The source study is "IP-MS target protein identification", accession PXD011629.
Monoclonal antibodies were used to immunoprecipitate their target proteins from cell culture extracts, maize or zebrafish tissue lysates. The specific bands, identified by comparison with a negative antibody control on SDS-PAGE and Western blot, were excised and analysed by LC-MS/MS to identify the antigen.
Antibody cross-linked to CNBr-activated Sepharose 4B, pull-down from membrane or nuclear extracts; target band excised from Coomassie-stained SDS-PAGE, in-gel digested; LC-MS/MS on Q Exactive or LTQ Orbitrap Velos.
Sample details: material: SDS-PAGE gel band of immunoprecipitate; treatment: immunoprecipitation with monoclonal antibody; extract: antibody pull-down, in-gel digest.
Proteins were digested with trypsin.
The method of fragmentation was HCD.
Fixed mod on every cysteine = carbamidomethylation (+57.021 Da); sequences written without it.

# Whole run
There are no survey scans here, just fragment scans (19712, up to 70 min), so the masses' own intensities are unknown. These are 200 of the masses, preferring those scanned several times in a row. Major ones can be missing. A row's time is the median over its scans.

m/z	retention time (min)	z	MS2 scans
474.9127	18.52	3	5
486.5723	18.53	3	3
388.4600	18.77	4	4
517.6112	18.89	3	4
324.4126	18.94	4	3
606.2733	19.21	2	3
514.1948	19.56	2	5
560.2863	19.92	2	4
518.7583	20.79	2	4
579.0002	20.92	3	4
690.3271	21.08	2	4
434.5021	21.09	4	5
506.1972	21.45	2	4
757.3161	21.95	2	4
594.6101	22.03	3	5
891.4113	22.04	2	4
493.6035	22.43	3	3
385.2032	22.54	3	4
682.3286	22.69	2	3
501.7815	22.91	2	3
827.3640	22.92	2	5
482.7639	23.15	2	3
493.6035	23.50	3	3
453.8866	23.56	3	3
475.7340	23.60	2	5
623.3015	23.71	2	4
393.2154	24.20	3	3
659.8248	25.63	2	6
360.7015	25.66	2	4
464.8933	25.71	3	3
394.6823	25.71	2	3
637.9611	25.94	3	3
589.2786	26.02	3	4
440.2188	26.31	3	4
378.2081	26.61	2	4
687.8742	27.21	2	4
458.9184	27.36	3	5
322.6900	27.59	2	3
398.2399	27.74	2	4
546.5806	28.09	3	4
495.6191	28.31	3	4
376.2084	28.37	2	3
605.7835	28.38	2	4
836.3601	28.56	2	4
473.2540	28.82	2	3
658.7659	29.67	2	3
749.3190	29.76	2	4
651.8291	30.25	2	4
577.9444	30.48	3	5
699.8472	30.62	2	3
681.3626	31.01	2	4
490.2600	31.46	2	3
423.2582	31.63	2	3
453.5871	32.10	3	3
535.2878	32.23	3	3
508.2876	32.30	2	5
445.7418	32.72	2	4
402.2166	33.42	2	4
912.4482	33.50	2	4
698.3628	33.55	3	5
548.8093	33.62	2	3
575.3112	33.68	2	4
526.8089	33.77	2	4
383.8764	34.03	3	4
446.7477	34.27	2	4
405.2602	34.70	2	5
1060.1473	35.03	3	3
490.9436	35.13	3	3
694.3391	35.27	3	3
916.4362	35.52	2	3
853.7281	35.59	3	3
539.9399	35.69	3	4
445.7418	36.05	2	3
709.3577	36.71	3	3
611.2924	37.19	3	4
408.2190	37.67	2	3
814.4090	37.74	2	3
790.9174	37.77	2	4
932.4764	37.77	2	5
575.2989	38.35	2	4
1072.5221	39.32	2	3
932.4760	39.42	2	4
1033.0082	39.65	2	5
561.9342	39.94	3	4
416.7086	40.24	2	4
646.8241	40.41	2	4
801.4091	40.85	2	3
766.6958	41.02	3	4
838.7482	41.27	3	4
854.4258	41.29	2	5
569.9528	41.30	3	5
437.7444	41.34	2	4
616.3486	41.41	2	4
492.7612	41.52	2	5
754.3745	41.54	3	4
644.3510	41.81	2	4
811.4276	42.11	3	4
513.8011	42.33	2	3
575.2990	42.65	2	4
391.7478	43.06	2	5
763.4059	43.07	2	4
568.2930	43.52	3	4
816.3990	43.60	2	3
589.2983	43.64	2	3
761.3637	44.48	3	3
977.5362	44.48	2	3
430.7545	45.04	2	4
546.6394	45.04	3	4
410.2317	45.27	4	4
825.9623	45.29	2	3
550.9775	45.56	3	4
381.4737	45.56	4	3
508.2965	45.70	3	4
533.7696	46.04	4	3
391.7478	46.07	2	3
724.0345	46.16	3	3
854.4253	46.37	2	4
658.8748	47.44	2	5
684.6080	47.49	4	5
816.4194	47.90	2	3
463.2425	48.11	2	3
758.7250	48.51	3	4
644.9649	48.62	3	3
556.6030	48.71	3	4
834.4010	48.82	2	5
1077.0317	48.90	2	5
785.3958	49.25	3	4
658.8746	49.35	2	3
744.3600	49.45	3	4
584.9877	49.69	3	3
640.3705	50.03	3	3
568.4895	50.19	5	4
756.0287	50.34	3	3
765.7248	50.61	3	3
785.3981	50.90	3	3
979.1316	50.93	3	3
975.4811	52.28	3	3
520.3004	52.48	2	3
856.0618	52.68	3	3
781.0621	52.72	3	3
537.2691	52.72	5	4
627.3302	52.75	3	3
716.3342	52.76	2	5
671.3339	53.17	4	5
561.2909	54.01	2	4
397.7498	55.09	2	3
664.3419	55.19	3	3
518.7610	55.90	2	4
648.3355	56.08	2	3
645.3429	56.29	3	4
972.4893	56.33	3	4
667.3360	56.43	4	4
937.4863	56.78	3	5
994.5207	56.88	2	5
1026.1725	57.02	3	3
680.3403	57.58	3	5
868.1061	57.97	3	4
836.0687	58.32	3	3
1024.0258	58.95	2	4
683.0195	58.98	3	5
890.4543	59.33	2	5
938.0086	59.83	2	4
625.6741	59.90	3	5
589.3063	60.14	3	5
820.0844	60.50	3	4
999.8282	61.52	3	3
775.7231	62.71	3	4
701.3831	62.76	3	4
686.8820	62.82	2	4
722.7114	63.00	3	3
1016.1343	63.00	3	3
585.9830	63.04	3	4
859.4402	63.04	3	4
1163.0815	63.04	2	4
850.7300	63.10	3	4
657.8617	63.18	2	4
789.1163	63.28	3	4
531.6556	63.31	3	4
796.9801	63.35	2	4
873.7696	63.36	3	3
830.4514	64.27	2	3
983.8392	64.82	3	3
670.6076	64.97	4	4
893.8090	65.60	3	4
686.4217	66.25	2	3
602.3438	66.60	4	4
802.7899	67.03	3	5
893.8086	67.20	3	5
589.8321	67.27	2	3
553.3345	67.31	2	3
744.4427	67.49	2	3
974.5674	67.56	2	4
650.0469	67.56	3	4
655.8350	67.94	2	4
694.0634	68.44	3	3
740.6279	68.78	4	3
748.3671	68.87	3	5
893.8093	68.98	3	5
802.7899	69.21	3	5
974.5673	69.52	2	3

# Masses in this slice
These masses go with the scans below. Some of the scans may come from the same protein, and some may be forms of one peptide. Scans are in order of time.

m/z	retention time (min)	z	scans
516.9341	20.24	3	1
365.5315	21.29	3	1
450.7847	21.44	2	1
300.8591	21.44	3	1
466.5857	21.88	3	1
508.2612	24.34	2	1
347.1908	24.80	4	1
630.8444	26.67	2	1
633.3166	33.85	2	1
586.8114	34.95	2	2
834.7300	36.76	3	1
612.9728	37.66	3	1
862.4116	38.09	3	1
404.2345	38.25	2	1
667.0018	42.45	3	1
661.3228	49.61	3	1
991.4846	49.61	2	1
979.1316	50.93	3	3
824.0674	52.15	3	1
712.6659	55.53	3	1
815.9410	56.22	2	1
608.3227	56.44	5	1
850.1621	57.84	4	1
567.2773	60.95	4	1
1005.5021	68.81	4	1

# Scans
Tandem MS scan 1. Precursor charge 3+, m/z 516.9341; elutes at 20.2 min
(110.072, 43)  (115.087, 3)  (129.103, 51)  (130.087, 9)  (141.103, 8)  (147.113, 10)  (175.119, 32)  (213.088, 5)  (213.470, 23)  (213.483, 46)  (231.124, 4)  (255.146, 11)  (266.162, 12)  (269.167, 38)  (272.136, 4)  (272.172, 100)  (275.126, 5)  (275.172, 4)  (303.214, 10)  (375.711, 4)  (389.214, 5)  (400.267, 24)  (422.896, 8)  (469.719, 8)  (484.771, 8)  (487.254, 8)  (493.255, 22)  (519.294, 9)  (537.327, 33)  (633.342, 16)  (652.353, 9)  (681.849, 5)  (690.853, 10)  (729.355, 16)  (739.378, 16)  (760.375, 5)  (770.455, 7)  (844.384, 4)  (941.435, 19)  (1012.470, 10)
Sequence: APDNRETLDHKPR
Confidence: 99%
Also possible: none close
Protein: Dolichyl-diphosphooligosaccharide--protein glycosyltransferase subunit STT3B (STT3B, Q8TCJ2, Homo sapiens)
Marked peaks: [(175.119, "y1"), (272.172, "y2"), (400.267, "y3"), (537.327, "y4"), (269.167, "y4 2+"), (652.353, "y5"), (633.342, "y10 2+"), (690.853, "y11 2+"), (739.378, "y12 2+"), (493.255, "y12 3+"), (1012.470, "b9"), (255.146, "y2-NH3"), (681.849, "y11-H2O 2+"), (141.103, "a2"), (213.088, "internal-PD"), (266.162, "internal-HK"), (110.072, "imm. H")]

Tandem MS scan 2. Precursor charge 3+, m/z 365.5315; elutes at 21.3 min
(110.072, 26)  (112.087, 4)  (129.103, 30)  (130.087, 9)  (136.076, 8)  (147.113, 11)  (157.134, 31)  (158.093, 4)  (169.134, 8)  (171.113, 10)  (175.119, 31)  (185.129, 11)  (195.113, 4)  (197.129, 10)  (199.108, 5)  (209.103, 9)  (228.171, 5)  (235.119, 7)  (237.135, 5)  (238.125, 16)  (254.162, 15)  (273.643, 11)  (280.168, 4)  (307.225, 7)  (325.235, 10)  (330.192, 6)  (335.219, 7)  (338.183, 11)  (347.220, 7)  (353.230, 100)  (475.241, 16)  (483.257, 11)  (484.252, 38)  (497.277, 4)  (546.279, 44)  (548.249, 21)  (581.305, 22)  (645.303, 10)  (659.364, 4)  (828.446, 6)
Sequence: RPVPPPM(+15.99)ER
Confidence: 99%
Also possible: none close
Protein: GDP-fucose protein O-fucosyltransferase 4 (FUT11, Q495W5, Homo sapiens)
Marked peaks: [(175.119, "y1"), (548.249, "y4"), (645.303, "y5"), (254.162, "b2"), (353.230, "b3"), (158.093, "y1-NH3"), (484.252, "y4-CH4SO"), (581.305, "y5-CH4SO"), (237.135, "b2-NH3"), (335.219, "b3-H2O"), (325.235, "a3"), (112.087, "imm. R-NH3")]

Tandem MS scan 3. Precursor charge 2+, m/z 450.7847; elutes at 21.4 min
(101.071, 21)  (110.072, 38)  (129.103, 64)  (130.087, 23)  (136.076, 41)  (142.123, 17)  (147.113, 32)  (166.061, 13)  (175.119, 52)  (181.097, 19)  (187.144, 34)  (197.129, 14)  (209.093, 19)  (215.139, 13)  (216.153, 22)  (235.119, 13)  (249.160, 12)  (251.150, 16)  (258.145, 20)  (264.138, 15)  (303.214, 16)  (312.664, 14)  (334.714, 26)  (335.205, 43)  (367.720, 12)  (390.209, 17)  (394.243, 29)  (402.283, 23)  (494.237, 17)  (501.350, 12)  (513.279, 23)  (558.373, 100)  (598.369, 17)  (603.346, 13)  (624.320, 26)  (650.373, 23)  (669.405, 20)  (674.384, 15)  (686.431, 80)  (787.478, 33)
Sequence: LTQGVVKR
Confidence: 99%
Also possible: none close
Protein: NEDD8-activating enzyme E1 catalytic subunit (UBA3, Q8TBC4, Homo sapiens)
Marked peaks: [(175.119, "y1"), (303.214, "y2"), (402.283, "y3"), (501.350, "y4"), (558.373, "y5"), (686.431, "y6"), (787.478, "y7"), (394.243, "y7 2+"), (215.139, "b2"), (669.405, "y6-NH3"), (335.205, "y6-NH3 2+"), (197.129, "b2-H2O"), (187.144, "a2"), (101.071, "imm. Q")]

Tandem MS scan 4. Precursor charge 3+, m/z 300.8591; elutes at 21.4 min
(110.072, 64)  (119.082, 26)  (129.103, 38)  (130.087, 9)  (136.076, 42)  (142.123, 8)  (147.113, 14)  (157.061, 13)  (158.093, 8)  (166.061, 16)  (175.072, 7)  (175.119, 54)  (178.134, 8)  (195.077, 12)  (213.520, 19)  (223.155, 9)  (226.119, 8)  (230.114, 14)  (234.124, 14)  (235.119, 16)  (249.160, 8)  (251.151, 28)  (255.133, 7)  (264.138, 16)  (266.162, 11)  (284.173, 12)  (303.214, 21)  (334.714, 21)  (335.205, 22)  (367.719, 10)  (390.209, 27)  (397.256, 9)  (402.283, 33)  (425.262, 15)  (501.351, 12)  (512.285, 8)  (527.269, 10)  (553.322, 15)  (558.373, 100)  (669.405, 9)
Same neutral mass as scan 3, in a different charge state and at about the same time. The peaks in common include scan 3's y1, y2, y3, y4 and y5.
Sequence: LTQGVVKR
Confidence: 99%
Also possible: none close
Protein: NEDD8-activating enzyme E1 catalytic subunit (UBA3, Q8TBC4, Homo sapiens)
Marked peaks: [(175.119, "y1"), (303.214, "y2"), (402.283, "y3"), (501.351, "y4"), (558.373, "y5"), (158.093, "y1-NH3"), (669.405, "y6-NH3"), (335.205, "y6-NH3 2+")]

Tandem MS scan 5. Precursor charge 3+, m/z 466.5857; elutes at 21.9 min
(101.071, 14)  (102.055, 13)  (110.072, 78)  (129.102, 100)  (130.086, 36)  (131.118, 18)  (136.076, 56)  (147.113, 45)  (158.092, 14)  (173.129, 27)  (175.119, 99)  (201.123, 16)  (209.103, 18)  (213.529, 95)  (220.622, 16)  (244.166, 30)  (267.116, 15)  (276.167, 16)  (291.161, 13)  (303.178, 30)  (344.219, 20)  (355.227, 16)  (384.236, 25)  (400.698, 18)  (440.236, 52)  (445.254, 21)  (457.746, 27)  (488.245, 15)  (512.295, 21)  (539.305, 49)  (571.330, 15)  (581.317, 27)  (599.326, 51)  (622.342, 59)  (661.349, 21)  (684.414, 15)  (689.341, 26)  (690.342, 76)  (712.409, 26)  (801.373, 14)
Sequence: RQVQSLM(+15.99)VHQR
Confidence: 99%
Also possible: none close
Protein: SWI/SNF-related matrix-associated actin-dependent regulator of chromatin subfamily E member 1 (SMARCE1, Q969G3, Homo sapiens)
Marked peaks: [(175.119, "y1"), (303.178, "y2"), (440.236, "y3"), (220.622, "y3 2+"), (539.305, "y4"), (384.236, "b3"), (512.295, "b4"), (599.326, "b5"), (712.409, "b6"), (158.092, "y1-NH3"), (622.342, "y5-CH4SO"), (581.317, "b5-H2O"), (291.161, "b5-H2O 2+"), (571.330, "a5"), (684.414, "a6"), (445.254, "prec-CH4SO 3+"), (101.071, "imm. Q"), (110.072, "imm. H")]

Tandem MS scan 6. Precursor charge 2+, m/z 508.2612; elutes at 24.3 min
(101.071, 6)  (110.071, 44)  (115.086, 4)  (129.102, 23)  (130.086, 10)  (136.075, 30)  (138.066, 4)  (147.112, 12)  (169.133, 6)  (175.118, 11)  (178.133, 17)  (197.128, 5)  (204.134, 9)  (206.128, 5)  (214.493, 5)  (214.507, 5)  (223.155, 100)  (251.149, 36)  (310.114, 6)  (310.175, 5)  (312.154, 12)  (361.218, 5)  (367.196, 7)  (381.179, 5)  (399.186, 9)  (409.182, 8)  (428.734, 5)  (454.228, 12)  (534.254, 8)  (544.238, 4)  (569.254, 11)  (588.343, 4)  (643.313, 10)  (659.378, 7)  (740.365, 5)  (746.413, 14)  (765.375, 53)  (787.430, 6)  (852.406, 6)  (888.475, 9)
Sequence: HIPVDSYGK
Confidence: 90%
Also possible: none close
Protein: GDP-fucose protein O-fucosyltransferase 4 (FUT11, Q495W5, Homo sapiens)
Marked peaks: [(147.112, "y1"), (204.134, "y2"), (367.196, "y3"), (454.228, "y4"), (569.254, "y5"), (765.375, "y7"), (251.149, "b2"), (129.102, "y1-H2O"), (130.086, "y1-NH3"), (223.155, "a2"), (169.133, "internal-PV-CO"), (197.128, "internal-PV"), (312.154, "internal-PVD"), (399.186, "internal-PVDS"), (110.071, "imm. H"), (136.075, "imm. Y")]

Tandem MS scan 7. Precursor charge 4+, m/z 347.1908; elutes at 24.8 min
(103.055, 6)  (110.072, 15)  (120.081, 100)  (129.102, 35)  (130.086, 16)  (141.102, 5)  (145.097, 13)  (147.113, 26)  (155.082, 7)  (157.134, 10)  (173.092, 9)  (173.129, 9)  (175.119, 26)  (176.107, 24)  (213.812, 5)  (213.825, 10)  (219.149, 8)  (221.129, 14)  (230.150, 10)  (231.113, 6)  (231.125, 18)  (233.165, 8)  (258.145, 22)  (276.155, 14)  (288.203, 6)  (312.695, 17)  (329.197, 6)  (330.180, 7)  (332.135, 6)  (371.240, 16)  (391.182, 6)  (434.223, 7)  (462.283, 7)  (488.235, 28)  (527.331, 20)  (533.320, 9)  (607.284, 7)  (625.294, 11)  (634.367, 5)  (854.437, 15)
Sequence: VFTAITKHPDEK
Confidence: 99%
Also possible: none close
Protein: Ceramide synthase 6 (CERS6, Q6ZMG9, Homo sapiens)
Marked peaks: [(147.113, "y1"), (276.155, "y2"), (391.182, "y3"), (488.235, "y4"), (625.294, "y5"), (854.437, "y7"), (129.102, "y1-H2O"), (130.086, "y1-NH3"), (258.145, "y2-H2O"), (607.284, "y5-H2O"), (330.180, "b3-H2O"), (219.149, "a2"), (145.097, "internal-TA-CO"), (155.082, "internal-TA-H2O"), (173.092, "internal-TA"), (230.150, "internal-TK"), (110.072, "imm. H"), (120.081, "imm. F")]

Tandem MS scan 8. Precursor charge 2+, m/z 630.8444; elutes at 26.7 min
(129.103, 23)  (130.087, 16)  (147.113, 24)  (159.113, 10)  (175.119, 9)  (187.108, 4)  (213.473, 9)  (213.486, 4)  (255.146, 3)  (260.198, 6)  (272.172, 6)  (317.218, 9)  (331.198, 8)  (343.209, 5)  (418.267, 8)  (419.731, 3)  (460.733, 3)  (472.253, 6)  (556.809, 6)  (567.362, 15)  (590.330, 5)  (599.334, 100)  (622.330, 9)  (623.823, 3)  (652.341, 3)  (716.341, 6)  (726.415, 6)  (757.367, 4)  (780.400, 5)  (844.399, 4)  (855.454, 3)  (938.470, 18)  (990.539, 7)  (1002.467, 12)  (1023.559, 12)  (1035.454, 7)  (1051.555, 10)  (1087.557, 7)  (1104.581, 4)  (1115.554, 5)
Sequence: RNPALYASNVR
Confidence: 90%
Also possible: none close
Protein: Lysophosphatidylcholine acyltransferase 1 (LPCAT1, Q8NF37, Homo sapiens)
Marked peaks: [(175.119, "y1"), (990.539, "y9"), (1104.581, "y10"), (1087.557, "y10-NH3"), (855.454, "b8-H2O"), (622.330, "prec-NH3 2+")]

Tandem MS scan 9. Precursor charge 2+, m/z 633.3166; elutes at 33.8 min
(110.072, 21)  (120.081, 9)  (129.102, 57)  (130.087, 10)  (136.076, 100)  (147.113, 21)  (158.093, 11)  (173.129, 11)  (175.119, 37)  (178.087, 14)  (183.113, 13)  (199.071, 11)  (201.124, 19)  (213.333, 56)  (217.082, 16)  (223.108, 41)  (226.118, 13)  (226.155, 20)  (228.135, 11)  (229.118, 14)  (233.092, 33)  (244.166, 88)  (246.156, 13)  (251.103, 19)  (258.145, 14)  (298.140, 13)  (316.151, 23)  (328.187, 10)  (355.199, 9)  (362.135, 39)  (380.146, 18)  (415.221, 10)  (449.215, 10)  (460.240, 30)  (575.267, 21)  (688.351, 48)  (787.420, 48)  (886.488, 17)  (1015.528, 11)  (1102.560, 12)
Sequence: YSEVVLDSEPK
Confidence: 99%
Also possible: none close
Protein: Signaling threshold-regulating transmembrane adapter 1 (SIT1, Q9Y3P8, Homo sapiens)
Marked peaks: [(147.113, "y1"), (244.166, "y2"), (460.240, "y4"), (575.267, "y5"), (688.351, "y6"), (787.420, "y7"), (886.488, "y8"), (1015.528, "y9"), (1102.560, "y10"), (251.103, "b2"), (380.146, "b3"), (129.102, "y1-H2O"), (130.087, "y1-NH3"), (226.155, "y2-H2O"), (355.199, "y3-H2O"), (233.092, "b2-H2O"), (362.135, "b3-H2O"), (223.108, "a2"), (199.071, "internal-SE-H2O"), (201.124, "internal-EV-CO"), (217.082, "internal-SE"), (229.118, "internal-EV"), (298.140, "internal-SEV-H2O"), (316.151, "internal-SEV"), (328.187, "internal-EVV"), (415.221, "internal-SEVV"), (136.076, "imm. Y")]

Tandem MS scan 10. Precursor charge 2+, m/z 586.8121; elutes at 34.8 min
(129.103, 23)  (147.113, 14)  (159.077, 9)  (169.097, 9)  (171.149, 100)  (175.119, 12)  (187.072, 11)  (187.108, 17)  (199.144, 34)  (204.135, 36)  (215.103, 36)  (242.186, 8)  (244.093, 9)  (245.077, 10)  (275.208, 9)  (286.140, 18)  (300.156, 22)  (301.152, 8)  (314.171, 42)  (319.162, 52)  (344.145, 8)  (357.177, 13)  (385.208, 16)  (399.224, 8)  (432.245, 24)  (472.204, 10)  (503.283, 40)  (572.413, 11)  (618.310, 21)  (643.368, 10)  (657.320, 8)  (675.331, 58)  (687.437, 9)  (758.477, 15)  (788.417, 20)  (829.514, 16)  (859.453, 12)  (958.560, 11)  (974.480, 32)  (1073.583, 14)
Sequence: no reliable match

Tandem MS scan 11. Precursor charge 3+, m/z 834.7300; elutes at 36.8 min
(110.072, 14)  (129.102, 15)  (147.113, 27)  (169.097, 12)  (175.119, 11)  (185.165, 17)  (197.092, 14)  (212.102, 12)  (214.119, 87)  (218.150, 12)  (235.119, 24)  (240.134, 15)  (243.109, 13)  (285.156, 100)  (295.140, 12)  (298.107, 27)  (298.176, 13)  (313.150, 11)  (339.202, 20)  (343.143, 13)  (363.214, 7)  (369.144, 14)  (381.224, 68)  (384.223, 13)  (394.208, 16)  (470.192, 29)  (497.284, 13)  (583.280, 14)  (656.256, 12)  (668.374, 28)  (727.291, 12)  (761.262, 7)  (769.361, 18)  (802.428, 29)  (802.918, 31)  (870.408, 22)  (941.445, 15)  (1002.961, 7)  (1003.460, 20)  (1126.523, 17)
Sequence: VNAVNPTVVM(+15.99)TSM(+15.99)GQATWSDPHK
Confidence: 99%
Also possible: none close
Protein: L-xylulose reductase (DCXR, Q7Z4W1, Homo sapiens)
Marked peaks: [(147.113, "y1"), (381.224, "y3"), (583.280, "y5"), (769.361, "y6"), (870.408, "y7"), (941.445, "y8"), (1126.523, "y10"), (1002.961, "y18 2+"), (214.119, "b2"), (285.156, "b3"), (384.223, "b4"), (129.102, "y1-H2O"), (363.214, "y3-H2O"), (197.092, "b2-NH3"), (212.102, "internal-NP"), (235.119, "internal-PH"), (295.140, "internal-NPT-H2O"), (298.176, "internal-PTV"), (313.150, "internal-NPT"), (110.072, "imm. H")]

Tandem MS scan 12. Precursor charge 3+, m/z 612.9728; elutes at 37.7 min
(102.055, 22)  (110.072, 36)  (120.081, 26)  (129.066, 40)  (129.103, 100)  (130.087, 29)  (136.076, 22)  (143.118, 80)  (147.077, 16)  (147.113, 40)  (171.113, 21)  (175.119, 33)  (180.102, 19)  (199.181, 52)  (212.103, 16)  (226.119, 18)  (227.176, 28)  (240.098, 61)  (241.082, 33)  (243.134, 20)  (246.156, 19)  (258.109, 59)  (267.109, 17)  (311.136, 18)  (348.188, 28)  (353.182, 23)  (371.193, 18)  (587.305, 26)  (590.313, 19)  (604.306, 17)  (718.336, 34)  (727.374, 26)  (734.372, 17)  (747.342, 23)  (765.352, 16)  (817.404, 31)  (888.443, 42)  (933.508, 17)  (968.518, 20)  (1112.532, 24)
Sequence: ILM(+15.99)ADADGATKFPDVEK
Confidence: 90%
Also possible: none close
Protein: Dolichyl-phosphate beta-glucosyltransferase (ALG5, Q9Y673, Homo sapiens)
Marked peaks: [(147.113, "y1"), (587.305, "y5"), (734.372, "y6"), (227.176, "b2"), (129.103, "y1-H2O"), (130.087, "y1-NH3"), (199.181, "a2"), (102.055, "imm. E"), (120.081, "imm. F")]

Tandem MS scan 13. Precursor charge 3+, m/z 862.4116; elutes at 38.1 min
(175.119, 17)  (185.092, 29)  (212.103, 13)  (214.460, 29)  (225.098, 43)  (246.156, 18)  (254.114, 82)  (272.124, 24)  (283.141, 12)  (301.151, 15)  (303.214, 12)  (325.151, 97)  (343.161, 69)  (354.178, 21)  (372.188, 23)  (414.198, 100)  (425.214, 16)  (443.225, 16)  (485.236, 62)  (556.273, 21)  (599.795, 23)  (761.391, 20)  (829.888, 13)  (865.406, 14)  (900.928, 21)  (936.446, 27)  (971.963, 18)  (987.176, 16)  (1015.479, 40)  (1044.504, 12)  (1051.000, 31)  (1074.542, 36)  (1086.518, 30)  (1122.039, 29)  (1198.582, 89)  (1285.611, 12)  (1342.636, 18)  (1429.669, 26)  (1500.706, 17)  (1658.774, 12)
Sequence: (+42.01)-AASAAAASAAAASAASGSPGPGEGSAGGEKR
Confidence: 99%
Also possible: none close
Protein: Transcription intermediary factor 1-beta (TRIM28, Q13263, Homo sapiens)
Marked peaks: [(175.119, "y1"), (303.214, "y2"), (761.391, "y8"), (1044.504, "y11"), (1198.582, "y13"), (599.795, "y13 2+"), (1285.611, "y14"), (1342.636, "y15"), (1429.669, "y16"), (1500.706, "y17"), (1658.774, "y19"), (829.888, "y19 2+"), (865.406, "y20 2+"), (900.928, "y21 2+"), (936.446, "y22 2+"), (971.963, "y23 2+"), (1015.479, "y24 2+"), (1051.000, "y25 2+"), (1086.518, "y26 2+"), (1122.039, "y27 2+"), (185.092, "b2"), (272.124, "b3"), (343.161, "b4"), (414.198, "b5"), (485.236, "b6"), (556.273, "b7"), (254.114, "b3-H2O"), (325.151, "b4-H2O"), (212.103, "internal-GPG"), (301.151, "internal-ASAA"), (372.188, "internal-GGEK")]

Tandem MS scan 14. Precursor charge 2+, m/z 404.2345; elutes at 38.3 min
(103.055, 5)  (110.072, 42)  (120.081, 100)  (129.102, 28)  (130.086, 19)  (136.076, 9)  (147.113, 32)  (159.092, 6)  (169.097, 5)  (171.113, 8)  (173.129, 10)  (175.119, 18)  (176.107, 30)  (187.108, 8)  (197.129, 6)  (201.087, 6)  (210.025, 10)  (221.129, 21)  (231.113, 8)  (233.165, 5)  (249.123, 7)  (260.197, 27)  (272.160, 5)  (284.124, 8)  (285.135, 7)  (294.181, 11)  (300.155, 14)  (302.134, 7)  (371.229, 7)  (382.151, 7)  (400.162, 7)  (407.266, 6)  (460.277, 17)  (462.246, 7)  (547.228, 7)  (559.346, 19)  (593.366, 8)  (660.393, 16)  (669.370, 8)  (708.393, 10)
Sequence: VDSVLFK
Confidence: 90%
Also possible: VSVDIFK (5%)
Protein: Exostosin-like 3 (EXTL3, O43909, Homo sapiens)
Marked peaks for the leading candidate: [(147.113, "y1"), (294.181, "y2"), (407.266, "y3"), (593.366, "y5"), (708.393, "y6"), (302.134, "b3"), (129.102, "y1-H2O"), (130.086, "y1-NH3"), (284.124, "b3-H2O"), (187.108, "a2"), (120.081, "imm. F")]

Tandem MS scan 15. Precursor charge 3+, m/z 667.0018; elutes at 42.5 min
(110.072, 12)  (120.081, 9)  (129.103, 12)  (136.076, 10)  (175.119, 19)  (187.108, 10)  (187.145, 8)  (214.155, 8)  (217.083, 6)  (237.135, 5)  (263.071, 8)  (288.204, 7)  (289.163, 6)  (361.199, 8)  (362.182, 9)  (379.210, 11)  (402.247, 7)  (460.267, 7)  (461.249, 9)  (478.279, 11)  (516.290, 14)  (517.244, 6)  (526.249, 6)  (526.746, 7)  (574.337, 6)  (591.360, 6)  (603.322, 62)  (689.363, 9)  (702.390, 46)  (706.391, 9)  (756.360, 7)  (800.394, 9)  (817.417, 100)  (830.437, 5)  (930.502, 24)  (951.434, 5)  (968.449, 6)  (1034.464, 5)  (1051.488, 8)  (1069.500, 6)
Sequence: QIHVIDM(+15.99)DTIDVSNLNR
Confidence: 99%
Also possible: none close
Protein: NEDD8-activating enzyme E1 catalytic subunit (UBA3, Q8TBC4, Homo sapiens)
Marked peaks: [(175.119, "y1"), (289.163, "y2"), (402.247, "y3"), (516.290, "y4"), (603.322, "y5"), (702.390, "y6"), (817.417, "y7"), (930.502, "y8"), (379.210, "b3"), (478.279, "b4"), (591.360, "b5"), (706.391, "b6"), (968.449, "b8"), (1069.500, "b9"), (800.394, "y7-NH3"), (361.199, "b3-H2O"), (362.182, "b3-NH3"), (460.267, "b4-H2O"), (461.249, "b4-NH3"), (574.337, "b5-NH3"), (689.363, "b6-NH3"), (951.434, "b8-NH3"), (1051.488, "b9-H2O"), (526.249, "b9-H2O 2+"), (526.746, "b9-NH3 2+"), (214.155, "a2"), (187.108, "internal-VS"), (217.083, "internal-DT"), (237.135, "internal-HV"), (263.071, "internal-DM(+15.99)"), (110.072, "imm. H")]

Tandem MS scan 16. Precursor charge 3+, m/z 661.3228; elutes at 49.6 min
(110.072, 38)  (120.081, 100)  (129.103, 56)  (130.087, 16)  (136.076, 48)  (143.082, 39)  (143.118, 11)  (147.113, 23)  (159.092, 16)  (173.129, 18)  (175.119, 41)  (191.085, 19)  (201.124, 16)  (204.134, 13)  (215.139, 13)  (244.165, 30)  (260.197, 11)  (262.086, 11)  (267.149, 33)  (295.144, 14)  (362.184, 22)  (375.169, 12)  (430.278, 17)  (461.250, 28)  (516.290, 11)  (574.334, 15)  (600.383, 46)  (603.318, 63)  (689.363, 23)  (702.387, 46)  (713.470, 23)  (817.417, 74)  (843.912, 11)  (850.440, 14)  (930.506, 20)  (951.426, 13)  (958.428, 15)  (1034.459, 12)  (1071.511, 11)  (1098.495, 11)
Relative to scan 15, this peptide measures about 17.04 Da lighter. Recurring here: scan 15's y1, y4, y5, y6, y7 and y8. Moved by the same mass: that scan's b4 to 461.250, b5 to 574.334, b6 to 689.363, b8 to 951.426.
Sequence: (-17.03)-QIHVIDM(+15.99)DTIDVSNLNR
Confidence: 90%
Also possible: none close
Protein: NEDD8-activating enzyme E1 catalytic subunit (UBA3, Q8TBC4, Homo sapiens)
Marked peaks: [(175.119, "y1"), (516.290, "y4"), (603.318, "y5"), (702.387, "y6"), (817.417, "y7"), (930.506, "y8"), (362.184, "b3"), (461.250, "b4"), (574.334, "b5"), (689.363, "b6"), (951.426, "b8"), (1034.459, "b9-H2O"), (110.072, "imm. H")]

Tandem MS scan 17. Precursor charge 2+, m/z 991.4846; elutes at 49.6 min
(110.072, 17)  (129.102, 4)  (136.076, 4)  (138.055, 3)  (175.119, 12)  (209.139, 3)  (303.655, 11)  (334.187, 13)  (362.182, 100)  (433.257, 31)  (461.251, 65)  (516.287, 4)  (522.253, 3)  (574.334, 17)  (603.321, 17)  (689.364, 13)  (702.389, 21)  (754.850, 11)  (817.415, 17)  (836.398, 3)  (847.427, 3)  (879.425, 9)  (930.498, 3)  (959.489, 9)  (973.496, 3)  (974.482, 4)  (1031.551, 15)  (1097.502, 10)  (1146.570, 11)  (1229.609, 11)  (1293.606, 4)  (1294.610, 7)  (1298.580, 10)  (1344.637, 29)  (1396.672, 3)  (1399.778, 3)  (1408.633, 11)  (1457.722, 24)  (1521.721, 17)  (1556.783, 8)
The same neutral mass as scan 16, at another charge and at about the same time. Shared peaks include that scan's b5, b6, y1, y4, y5, y6, y7 and y8.
Sequence: (-17.03)-QIHVIDM(+15.99)DTIDVSNLNR
Confidence: 99%
Also possible: none close
Protein: NEDD8-activating enzyme E1 catalytic subunit (UBA3, Q8TBC4, Homo sapiens)
Marked peaks: [(175.119, "y1"), (516.287, "y4"), (603.321, "y5"), (702.389, "y6"), (817.415, "y7"), (930.498, "y8"), (1031.551, "y9"), (1146.570, "y10"), (1293.606, "y11"), (1408.633, "y12"), (1521.721, "y13"), (879.425, "y15 2+"), (362.182, "b3"), (461.251, "b4"), (574.334, "b5"), (689.364, "b6"), (836.398, "b7"), (1229.609, "y11-CH4SO"), (1344.637, "y12-CH4SO"), (1457.722, "y13-CH4SO"), (1556.783, "y14-CH4SO"), (847.427, "y15-CH4SO 2+"), (334.187, "a3"), (433.257, "a4"), (959.489, "prec-CH4SO 2+"), (110.072, "imm. H")]

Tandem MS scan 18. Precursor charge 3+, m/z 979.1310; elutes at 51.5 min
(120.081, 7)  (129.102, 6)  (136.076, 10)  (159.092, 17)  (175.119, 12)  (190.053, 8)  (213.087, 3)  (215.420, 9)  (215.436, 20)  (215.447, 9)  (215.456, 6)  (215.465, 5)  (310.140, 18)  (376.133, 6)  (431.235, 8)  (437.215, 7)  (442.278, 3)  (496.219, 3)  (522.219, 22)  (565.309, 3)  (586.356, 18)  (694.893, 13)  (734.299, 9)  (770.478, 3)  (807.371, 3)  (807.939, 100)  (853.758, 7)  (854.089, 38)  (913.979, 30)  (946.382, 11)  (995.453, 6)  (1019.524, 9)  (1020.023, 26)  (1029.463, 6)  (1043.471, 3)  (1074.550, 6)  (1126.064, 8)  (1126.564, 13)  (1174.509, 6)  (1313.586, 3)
Sequence: (+42.01)-M(+15.99)WPPDPDPDPDPEPAGGSRPGPAVPGLR
Confidence: 90%
Also possible: none close
Protein: CKLF-like MARVEL transmembrane domain-containing protein 3 (CMTM3, Q96MX0, Homo sapiens)
Marked peaks: [(175.119, "y1"), (442.278, "y4"), (694.893, "y15 2+"), (807.939, "y17 2+"), (913.979, "y19 2+"), (1020.023, "y21 2+"), (1126.064, "y23 2+"), (854.089, "y26 3+"), (190.053, "b1"), (376.133, "b2"), (213.087, "internal-PD"), (310.140, "internal-PPD"), (496.219, "internal-WPPD"), (522.219, "internal-PPDPD"), (159.092, "imm. W"), (1126.564, "y23 2+ iso1")]

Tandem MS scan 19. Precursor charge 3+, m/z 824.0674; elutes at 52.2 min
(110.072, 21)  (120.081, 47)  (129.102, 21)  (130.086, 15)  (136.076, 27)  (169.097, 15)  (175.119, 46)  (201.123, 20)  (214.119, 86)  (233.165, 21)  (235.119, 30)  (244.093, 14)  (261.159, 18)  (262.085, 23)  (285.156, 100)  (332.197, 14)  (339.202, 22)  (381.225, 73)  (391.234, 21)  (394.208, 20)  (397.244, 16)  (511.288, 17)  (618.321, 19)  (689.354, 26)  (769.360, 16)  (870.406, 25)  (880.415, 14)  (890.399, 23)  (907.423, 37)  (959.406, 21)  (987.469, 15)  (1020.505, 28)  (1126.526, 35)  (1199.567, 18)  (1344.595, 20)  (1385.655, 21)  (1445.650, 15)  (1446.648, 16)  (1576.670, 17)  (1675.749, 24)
Against scan 11, the neutral mass is about 31.99 Da lighter. Recurring here: scan 11's b2, b3, y3, y6, y7 and y10.
Sequence: VNAVNPTVVMTSMGQATWSDPHK
Confidence: 90%
Also possible: none close
Protein: L-xylulose reductase (DCXR, Q7Z4W1, Homo sapiens)
Marked peaks: [(381.225, "y3"), (769.360, "y6"), (870.406, "y7"), (1126.526, "y10"), (1344.595, "y12"), (1445.650, "y13"), (1576.670, "y14"), (1675.749, "y15"), (214.119, "b2"), (285.156, "b3"), (129.102, "y1-H2O"), (130.086, "y1-NH3"), (201.123, "internal-TV"), (235.119, "internal-PH"), (397.244, "internal-PTVV"), (110.072, "imm. H"), (1446.648, "y13 iso1")]

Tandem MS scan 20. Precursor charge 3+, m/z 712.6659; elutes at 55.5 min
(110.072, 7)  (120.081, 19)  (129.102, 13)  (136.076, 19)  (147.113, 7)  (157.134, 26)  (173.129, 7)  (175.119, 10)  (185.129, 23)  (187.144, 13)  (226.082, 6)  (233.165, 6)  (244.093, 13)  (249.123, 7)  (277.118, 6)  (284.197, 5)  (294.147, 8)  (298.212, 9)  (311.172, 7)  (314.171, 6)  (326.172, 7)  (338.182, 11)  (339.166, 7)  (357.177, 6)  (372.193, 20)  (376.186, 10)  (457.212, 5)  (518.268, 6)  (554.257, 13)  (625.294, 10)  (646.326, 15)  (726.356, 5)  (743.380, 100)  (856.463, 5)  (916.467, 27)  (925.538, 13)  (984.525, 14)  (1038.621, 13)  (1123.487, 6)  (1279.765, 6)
Sequence: LAEFIDFLDKNDEEYM(+15.99)K
Confidence: 90%
Also possible: none close
Protein: GDP-fucose protein O-fucosyltransferase 4 (FUT11, Q495W5, Homo sapiens)
Marked peaks: [(147.113, "y1"), (294.147, "y2"), (457.212, "y3"), (185.129, "b2"), (314.171, "b3"), (129.102, "y1-H2O"), (277.118, "y2-NH3"), (1123.487, "y9-CH4SO"), (157.134, "a2"), (376.186, "internal-FID"), (120.081, "imm. F"), (136.076, "imm. Y")]

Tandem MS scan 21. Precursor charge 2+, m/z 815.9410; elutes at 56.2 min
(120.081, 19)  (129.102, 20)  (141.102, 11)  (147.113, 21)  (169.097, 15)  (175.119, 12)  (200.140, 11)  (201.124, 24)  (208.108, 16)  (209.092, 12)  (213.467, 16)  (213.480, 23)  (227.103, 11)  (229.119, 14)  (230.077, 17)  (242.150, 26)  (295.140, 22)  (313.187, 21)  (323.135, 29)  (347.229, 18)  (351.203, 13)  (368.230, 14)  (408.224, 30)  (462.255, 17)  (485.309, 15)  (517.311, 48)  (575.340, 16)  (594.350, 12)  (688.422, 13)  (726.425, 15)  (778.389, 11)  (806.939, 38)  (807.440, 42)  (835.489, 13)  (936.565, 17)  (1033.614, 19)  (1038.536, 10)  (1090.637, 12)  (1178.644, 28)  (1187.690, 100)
Sequence: QPGGITNQFLLDSLK
Confidence: 99%
Also possible: none close
Protein: GDP-fucose protein O-fucosyltransferase 4 (FUT11, Q495W5, Homo sapiens)
Marked peaks: [(147.113, "y1"), (347.229, "y3"), (462.255, "y4"), (575.340, "y5"), (688.422, "y6"), (835.489, "y7"), (1178.644, "y10"), (129.102, "y1-H2O"), (208.108, "b2-H2O"), (209.092, "b2-NH3"), (323.135, "b4-NH3"), (778.389, "b8-H2O"), (1038.536, "b10-H2O"), (806.939, "prec-H2O 2+"), (120.081, "imm. F"), (807.440, "prec-H2O 2+ iso1")]

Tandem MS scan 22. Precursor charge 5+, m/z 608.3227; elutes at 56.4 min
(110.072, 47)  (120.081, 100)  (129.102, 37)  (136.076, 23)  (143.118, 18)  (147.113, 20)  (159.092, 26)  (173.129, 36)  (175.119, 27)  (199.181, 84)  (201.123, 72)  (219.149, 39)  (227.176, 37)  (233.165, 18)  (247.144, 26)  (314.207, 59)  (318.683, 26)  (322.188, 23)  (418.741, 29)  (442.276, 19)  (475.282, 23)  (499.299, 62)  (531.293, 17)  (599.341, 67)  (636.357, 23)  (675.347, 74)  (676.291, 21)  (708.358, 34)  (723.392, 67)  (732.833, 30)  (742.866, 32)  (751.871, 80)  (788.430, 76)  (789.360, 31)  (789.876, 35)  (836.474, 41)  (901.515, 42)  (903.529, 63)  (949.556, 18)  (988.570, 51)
Sequence: LAHQSWALLHEESPLNNFLLSHGPGIR as its M+1 isotope
Confidence: 90%
Also possible: none close
Protein: GDP-fucose protein O-fucosyltransferase 4 (FUT11, Q495W5, Homo sapiens)
Marked peaks: [(175.119, "y1"), (442.276, "y4"), (499.299, "y5"), (636.357, "y6"), (318.683, "y6 2+"), (723.392, "y7"), (836.474, "y8"), (418.741, "y8 2+"), (949.556, "y9"), (475.282, "y9 2+"), (322.188, "b3"), (708.358, "b12 2+"), (751.871, "b13 2+"), (742.866, "b13-H2O 2+"), (173.129, "internal-LS-CO"), (199.181, "internal-LL-CO"), (201.123, "internal-LS"), (227.176, "internal-LL"), (314.207, "internal-LLS"), (110.072, "imm. H"), (120.081, "imm. F"), (159.092, "imm. W")]

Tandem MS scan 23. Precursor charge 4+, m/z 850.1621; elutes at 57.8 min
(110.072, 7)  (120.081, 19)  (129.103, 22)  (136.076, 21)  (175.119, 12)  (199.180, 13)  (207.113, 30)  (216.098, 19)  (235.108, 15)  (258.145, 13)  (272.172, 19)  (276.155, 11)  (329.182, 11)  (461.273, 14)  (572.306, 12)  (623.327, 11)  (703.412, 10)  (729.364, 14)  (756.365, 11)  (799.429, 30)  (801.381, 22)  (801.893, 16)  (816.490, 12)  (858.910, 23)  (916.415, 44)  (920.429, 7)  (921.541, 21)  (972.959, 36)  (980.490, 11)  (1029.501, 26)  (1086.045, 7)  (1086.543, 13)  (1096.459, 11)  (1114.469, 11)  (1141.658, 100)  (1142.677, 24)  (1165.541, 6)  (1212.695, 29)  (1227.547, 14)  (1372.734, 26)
Sequence: SFSESGINYEIIIIDDGSPDGTRDVAEQLEK
Confidence: 90%
Also possible: none close
Protein: Dolichol-phosphate mannosyltransferase subunit 1 (DPM1, O60762, Homo sapiens)
Marked peaks: [(276.155, "y2"), (623.327, "y11 2+"), (729.364, "y13 2+"), (801.381, "y15 2+"), (858.910, "y16 2+"), (916.415, "y17 2+"), (972.959, "y18 2+"), (1029.501, "y19 2+"), (1086.045, "y20 2+"), (235.108, "b2"), (1114.469, "b10"), (1227.547, "b11"), (129.103, "y1-H2O"), (258.145, "y2-H2O"), (1096.459, "b10-H2O"), (207.113, "a2"), (120.081, "imm. F"), (136.076, "imm. Y"), (1086.543, "y20 2+ iso1")]
Apparently also in the isolation window: NTLCAPEVISLINTR, charge 2, m/z 850.95; its peaks: y1 175.119, b2 216.098, b3 329.182, y6 703.412, y7 816.490, y10 1141.658, y11 1212.695

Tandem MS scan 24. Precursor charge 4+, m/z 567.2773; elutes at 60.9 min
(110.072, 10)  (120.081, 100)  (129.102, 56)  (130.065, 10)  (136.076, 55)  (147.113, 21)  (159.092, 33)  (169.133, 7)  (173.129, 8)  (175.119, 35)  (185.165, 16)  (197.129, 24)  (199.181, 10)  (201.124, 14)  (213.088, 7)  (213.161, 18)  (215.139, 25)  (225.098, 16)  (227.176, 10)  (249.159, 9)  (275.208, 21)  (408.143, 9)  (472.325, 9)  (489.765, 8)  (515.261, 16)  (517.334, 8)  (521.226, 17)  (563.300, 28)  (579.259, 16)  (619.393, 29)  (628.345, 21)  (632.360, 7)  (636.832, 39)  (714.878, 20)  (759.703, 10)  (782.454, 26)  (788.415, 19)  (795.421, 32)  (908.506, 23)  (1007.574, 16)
Sequence: EIWDM(+15.99)FGVFFANHPDLRR
Confidence: 90%
Also possible: none close
Protein: NADH dehydrogenase [ubiquinone] iron-sulfur protein 3, mitochondrial (NDUFS3, O75489, Homo sapiens)
Marked peaks: [(175.119, "y1"), (489.765, "y8 2+"), (563.300, "y9 2+"), (636.832, "y10 2+"), (714.878, "y12 2+"), (788.415, "y13 2+"), (215.139, "a2"), (110.072, "imm. H"), (120.081, "imm. F"), (159.092, "imm. W")]

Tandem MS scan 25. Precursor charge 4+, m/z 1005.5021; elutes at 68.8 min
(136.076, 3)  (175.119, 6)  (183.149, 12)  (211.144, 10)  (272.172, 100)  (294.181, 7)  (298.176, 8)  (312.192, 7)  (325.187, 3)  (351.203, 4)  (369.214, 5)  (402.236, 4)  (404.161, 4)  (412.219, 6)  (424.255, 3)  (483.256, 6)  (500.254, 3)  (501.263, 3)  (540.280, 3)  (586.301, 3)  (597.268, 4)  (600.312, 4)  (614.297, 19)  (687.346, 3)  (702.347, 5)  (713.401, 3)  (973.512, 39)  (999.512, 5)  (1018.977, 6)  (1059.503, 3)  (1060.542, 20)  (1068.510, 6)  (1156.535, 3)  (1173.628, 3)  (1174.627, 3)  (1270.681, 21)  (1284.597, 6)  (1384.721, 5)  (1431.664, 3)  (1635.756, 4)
Sequence: none found

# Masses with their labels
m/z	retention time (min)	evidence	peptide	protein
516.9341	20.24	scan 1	APDNRETLDHKPR	STT3B
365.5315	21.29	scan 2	RPVPPPM(+15.99)ER	FUT11
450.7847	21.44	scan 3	LTQGVVKR	UBA3
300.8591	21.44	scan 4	LTQGVVKR	UBA3
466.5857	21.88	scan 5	RQVQSLM(+15.99)VHQR	SMARCE1
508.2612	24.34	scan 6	HIPVDSYGK	FUT11
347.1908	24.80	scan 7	VFTAITKHPDEK	CERS6
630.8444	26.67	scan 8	RNPALYASNVR	LPCAT1
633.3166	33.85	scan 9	YSEVVLDSEPK	SIT1
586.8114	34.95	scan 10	unlabelled	-
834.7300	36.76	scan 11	VNAVNPTVVM(+15.99)TSM(+15.99)GQATWSDPHK	DCXR
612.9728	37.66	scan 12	ILM(+15.99)ADADGATKFPDVEK	ALG5
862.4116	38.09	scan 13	(+42.01)-AASAAAASAAAASAASGSPGPGEGSAGGEKR	TRIM28
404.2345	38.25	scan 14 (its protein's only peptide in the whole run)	VDSVLFK	EXTL3 (rests on one peptide)
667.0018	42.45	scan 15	QIHVIDM(+15.99)DTIDVSNLNR	UBA3
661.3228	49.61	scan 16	(-17.03)-QIHVIDM(+15.99)DTIDVSNLNR	UBA3
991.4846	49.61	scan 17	(-17.03)-QIHVIDM(+15.99)DTIDVSNLNR	UBA3
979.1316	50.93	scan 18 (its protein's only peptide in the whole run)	(+42.01)-M(+15.99)WPPDPDPDPDPEPAGGSRPGPAVPGLR	CMTM3 (rests on one peptide)
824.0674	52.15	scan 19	VNAVNPTVVMTSMGQATWSDPHK	DCXR
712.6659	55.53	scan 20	LAEFIDFLDKNDEEYM(+15.99)K	FUT11
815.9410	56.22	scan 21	QPGGITNQFLLDSLK	FUT11
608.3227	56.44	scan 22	LAHQSWALLHEESPLNNFLLSHGPGIR as its M+1 isotope	FUT11
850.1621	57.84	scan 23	SFSESGINYEIIIIDDGSPDGTRDVAEQLEK	DPM1
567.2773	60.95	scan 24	EIWDM(+15.99)FGVFFANHPDLRR	NDUFS3
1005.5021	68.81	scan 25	unlabelled	-

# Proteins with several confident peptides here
- Scans 2, 6, 20, 21 and 22: 5 peptides of GDP-fucose protein O-fucosyltransferase 4 (FUT11, Q495W5, Homo sapiens). These scans cover residues 137-163, 192-200, 234-242, 333-349 and 355-369 of its 492 residues.
- Scans 3, 4, 15, 16 and 17: 2 peptides of NEDD8-activating enzyme E1 catalytic subunit (UBA3, Q8TBC4, Homo sapiens). These scans cover residues 95-111 and 301-308 of its 463 residues.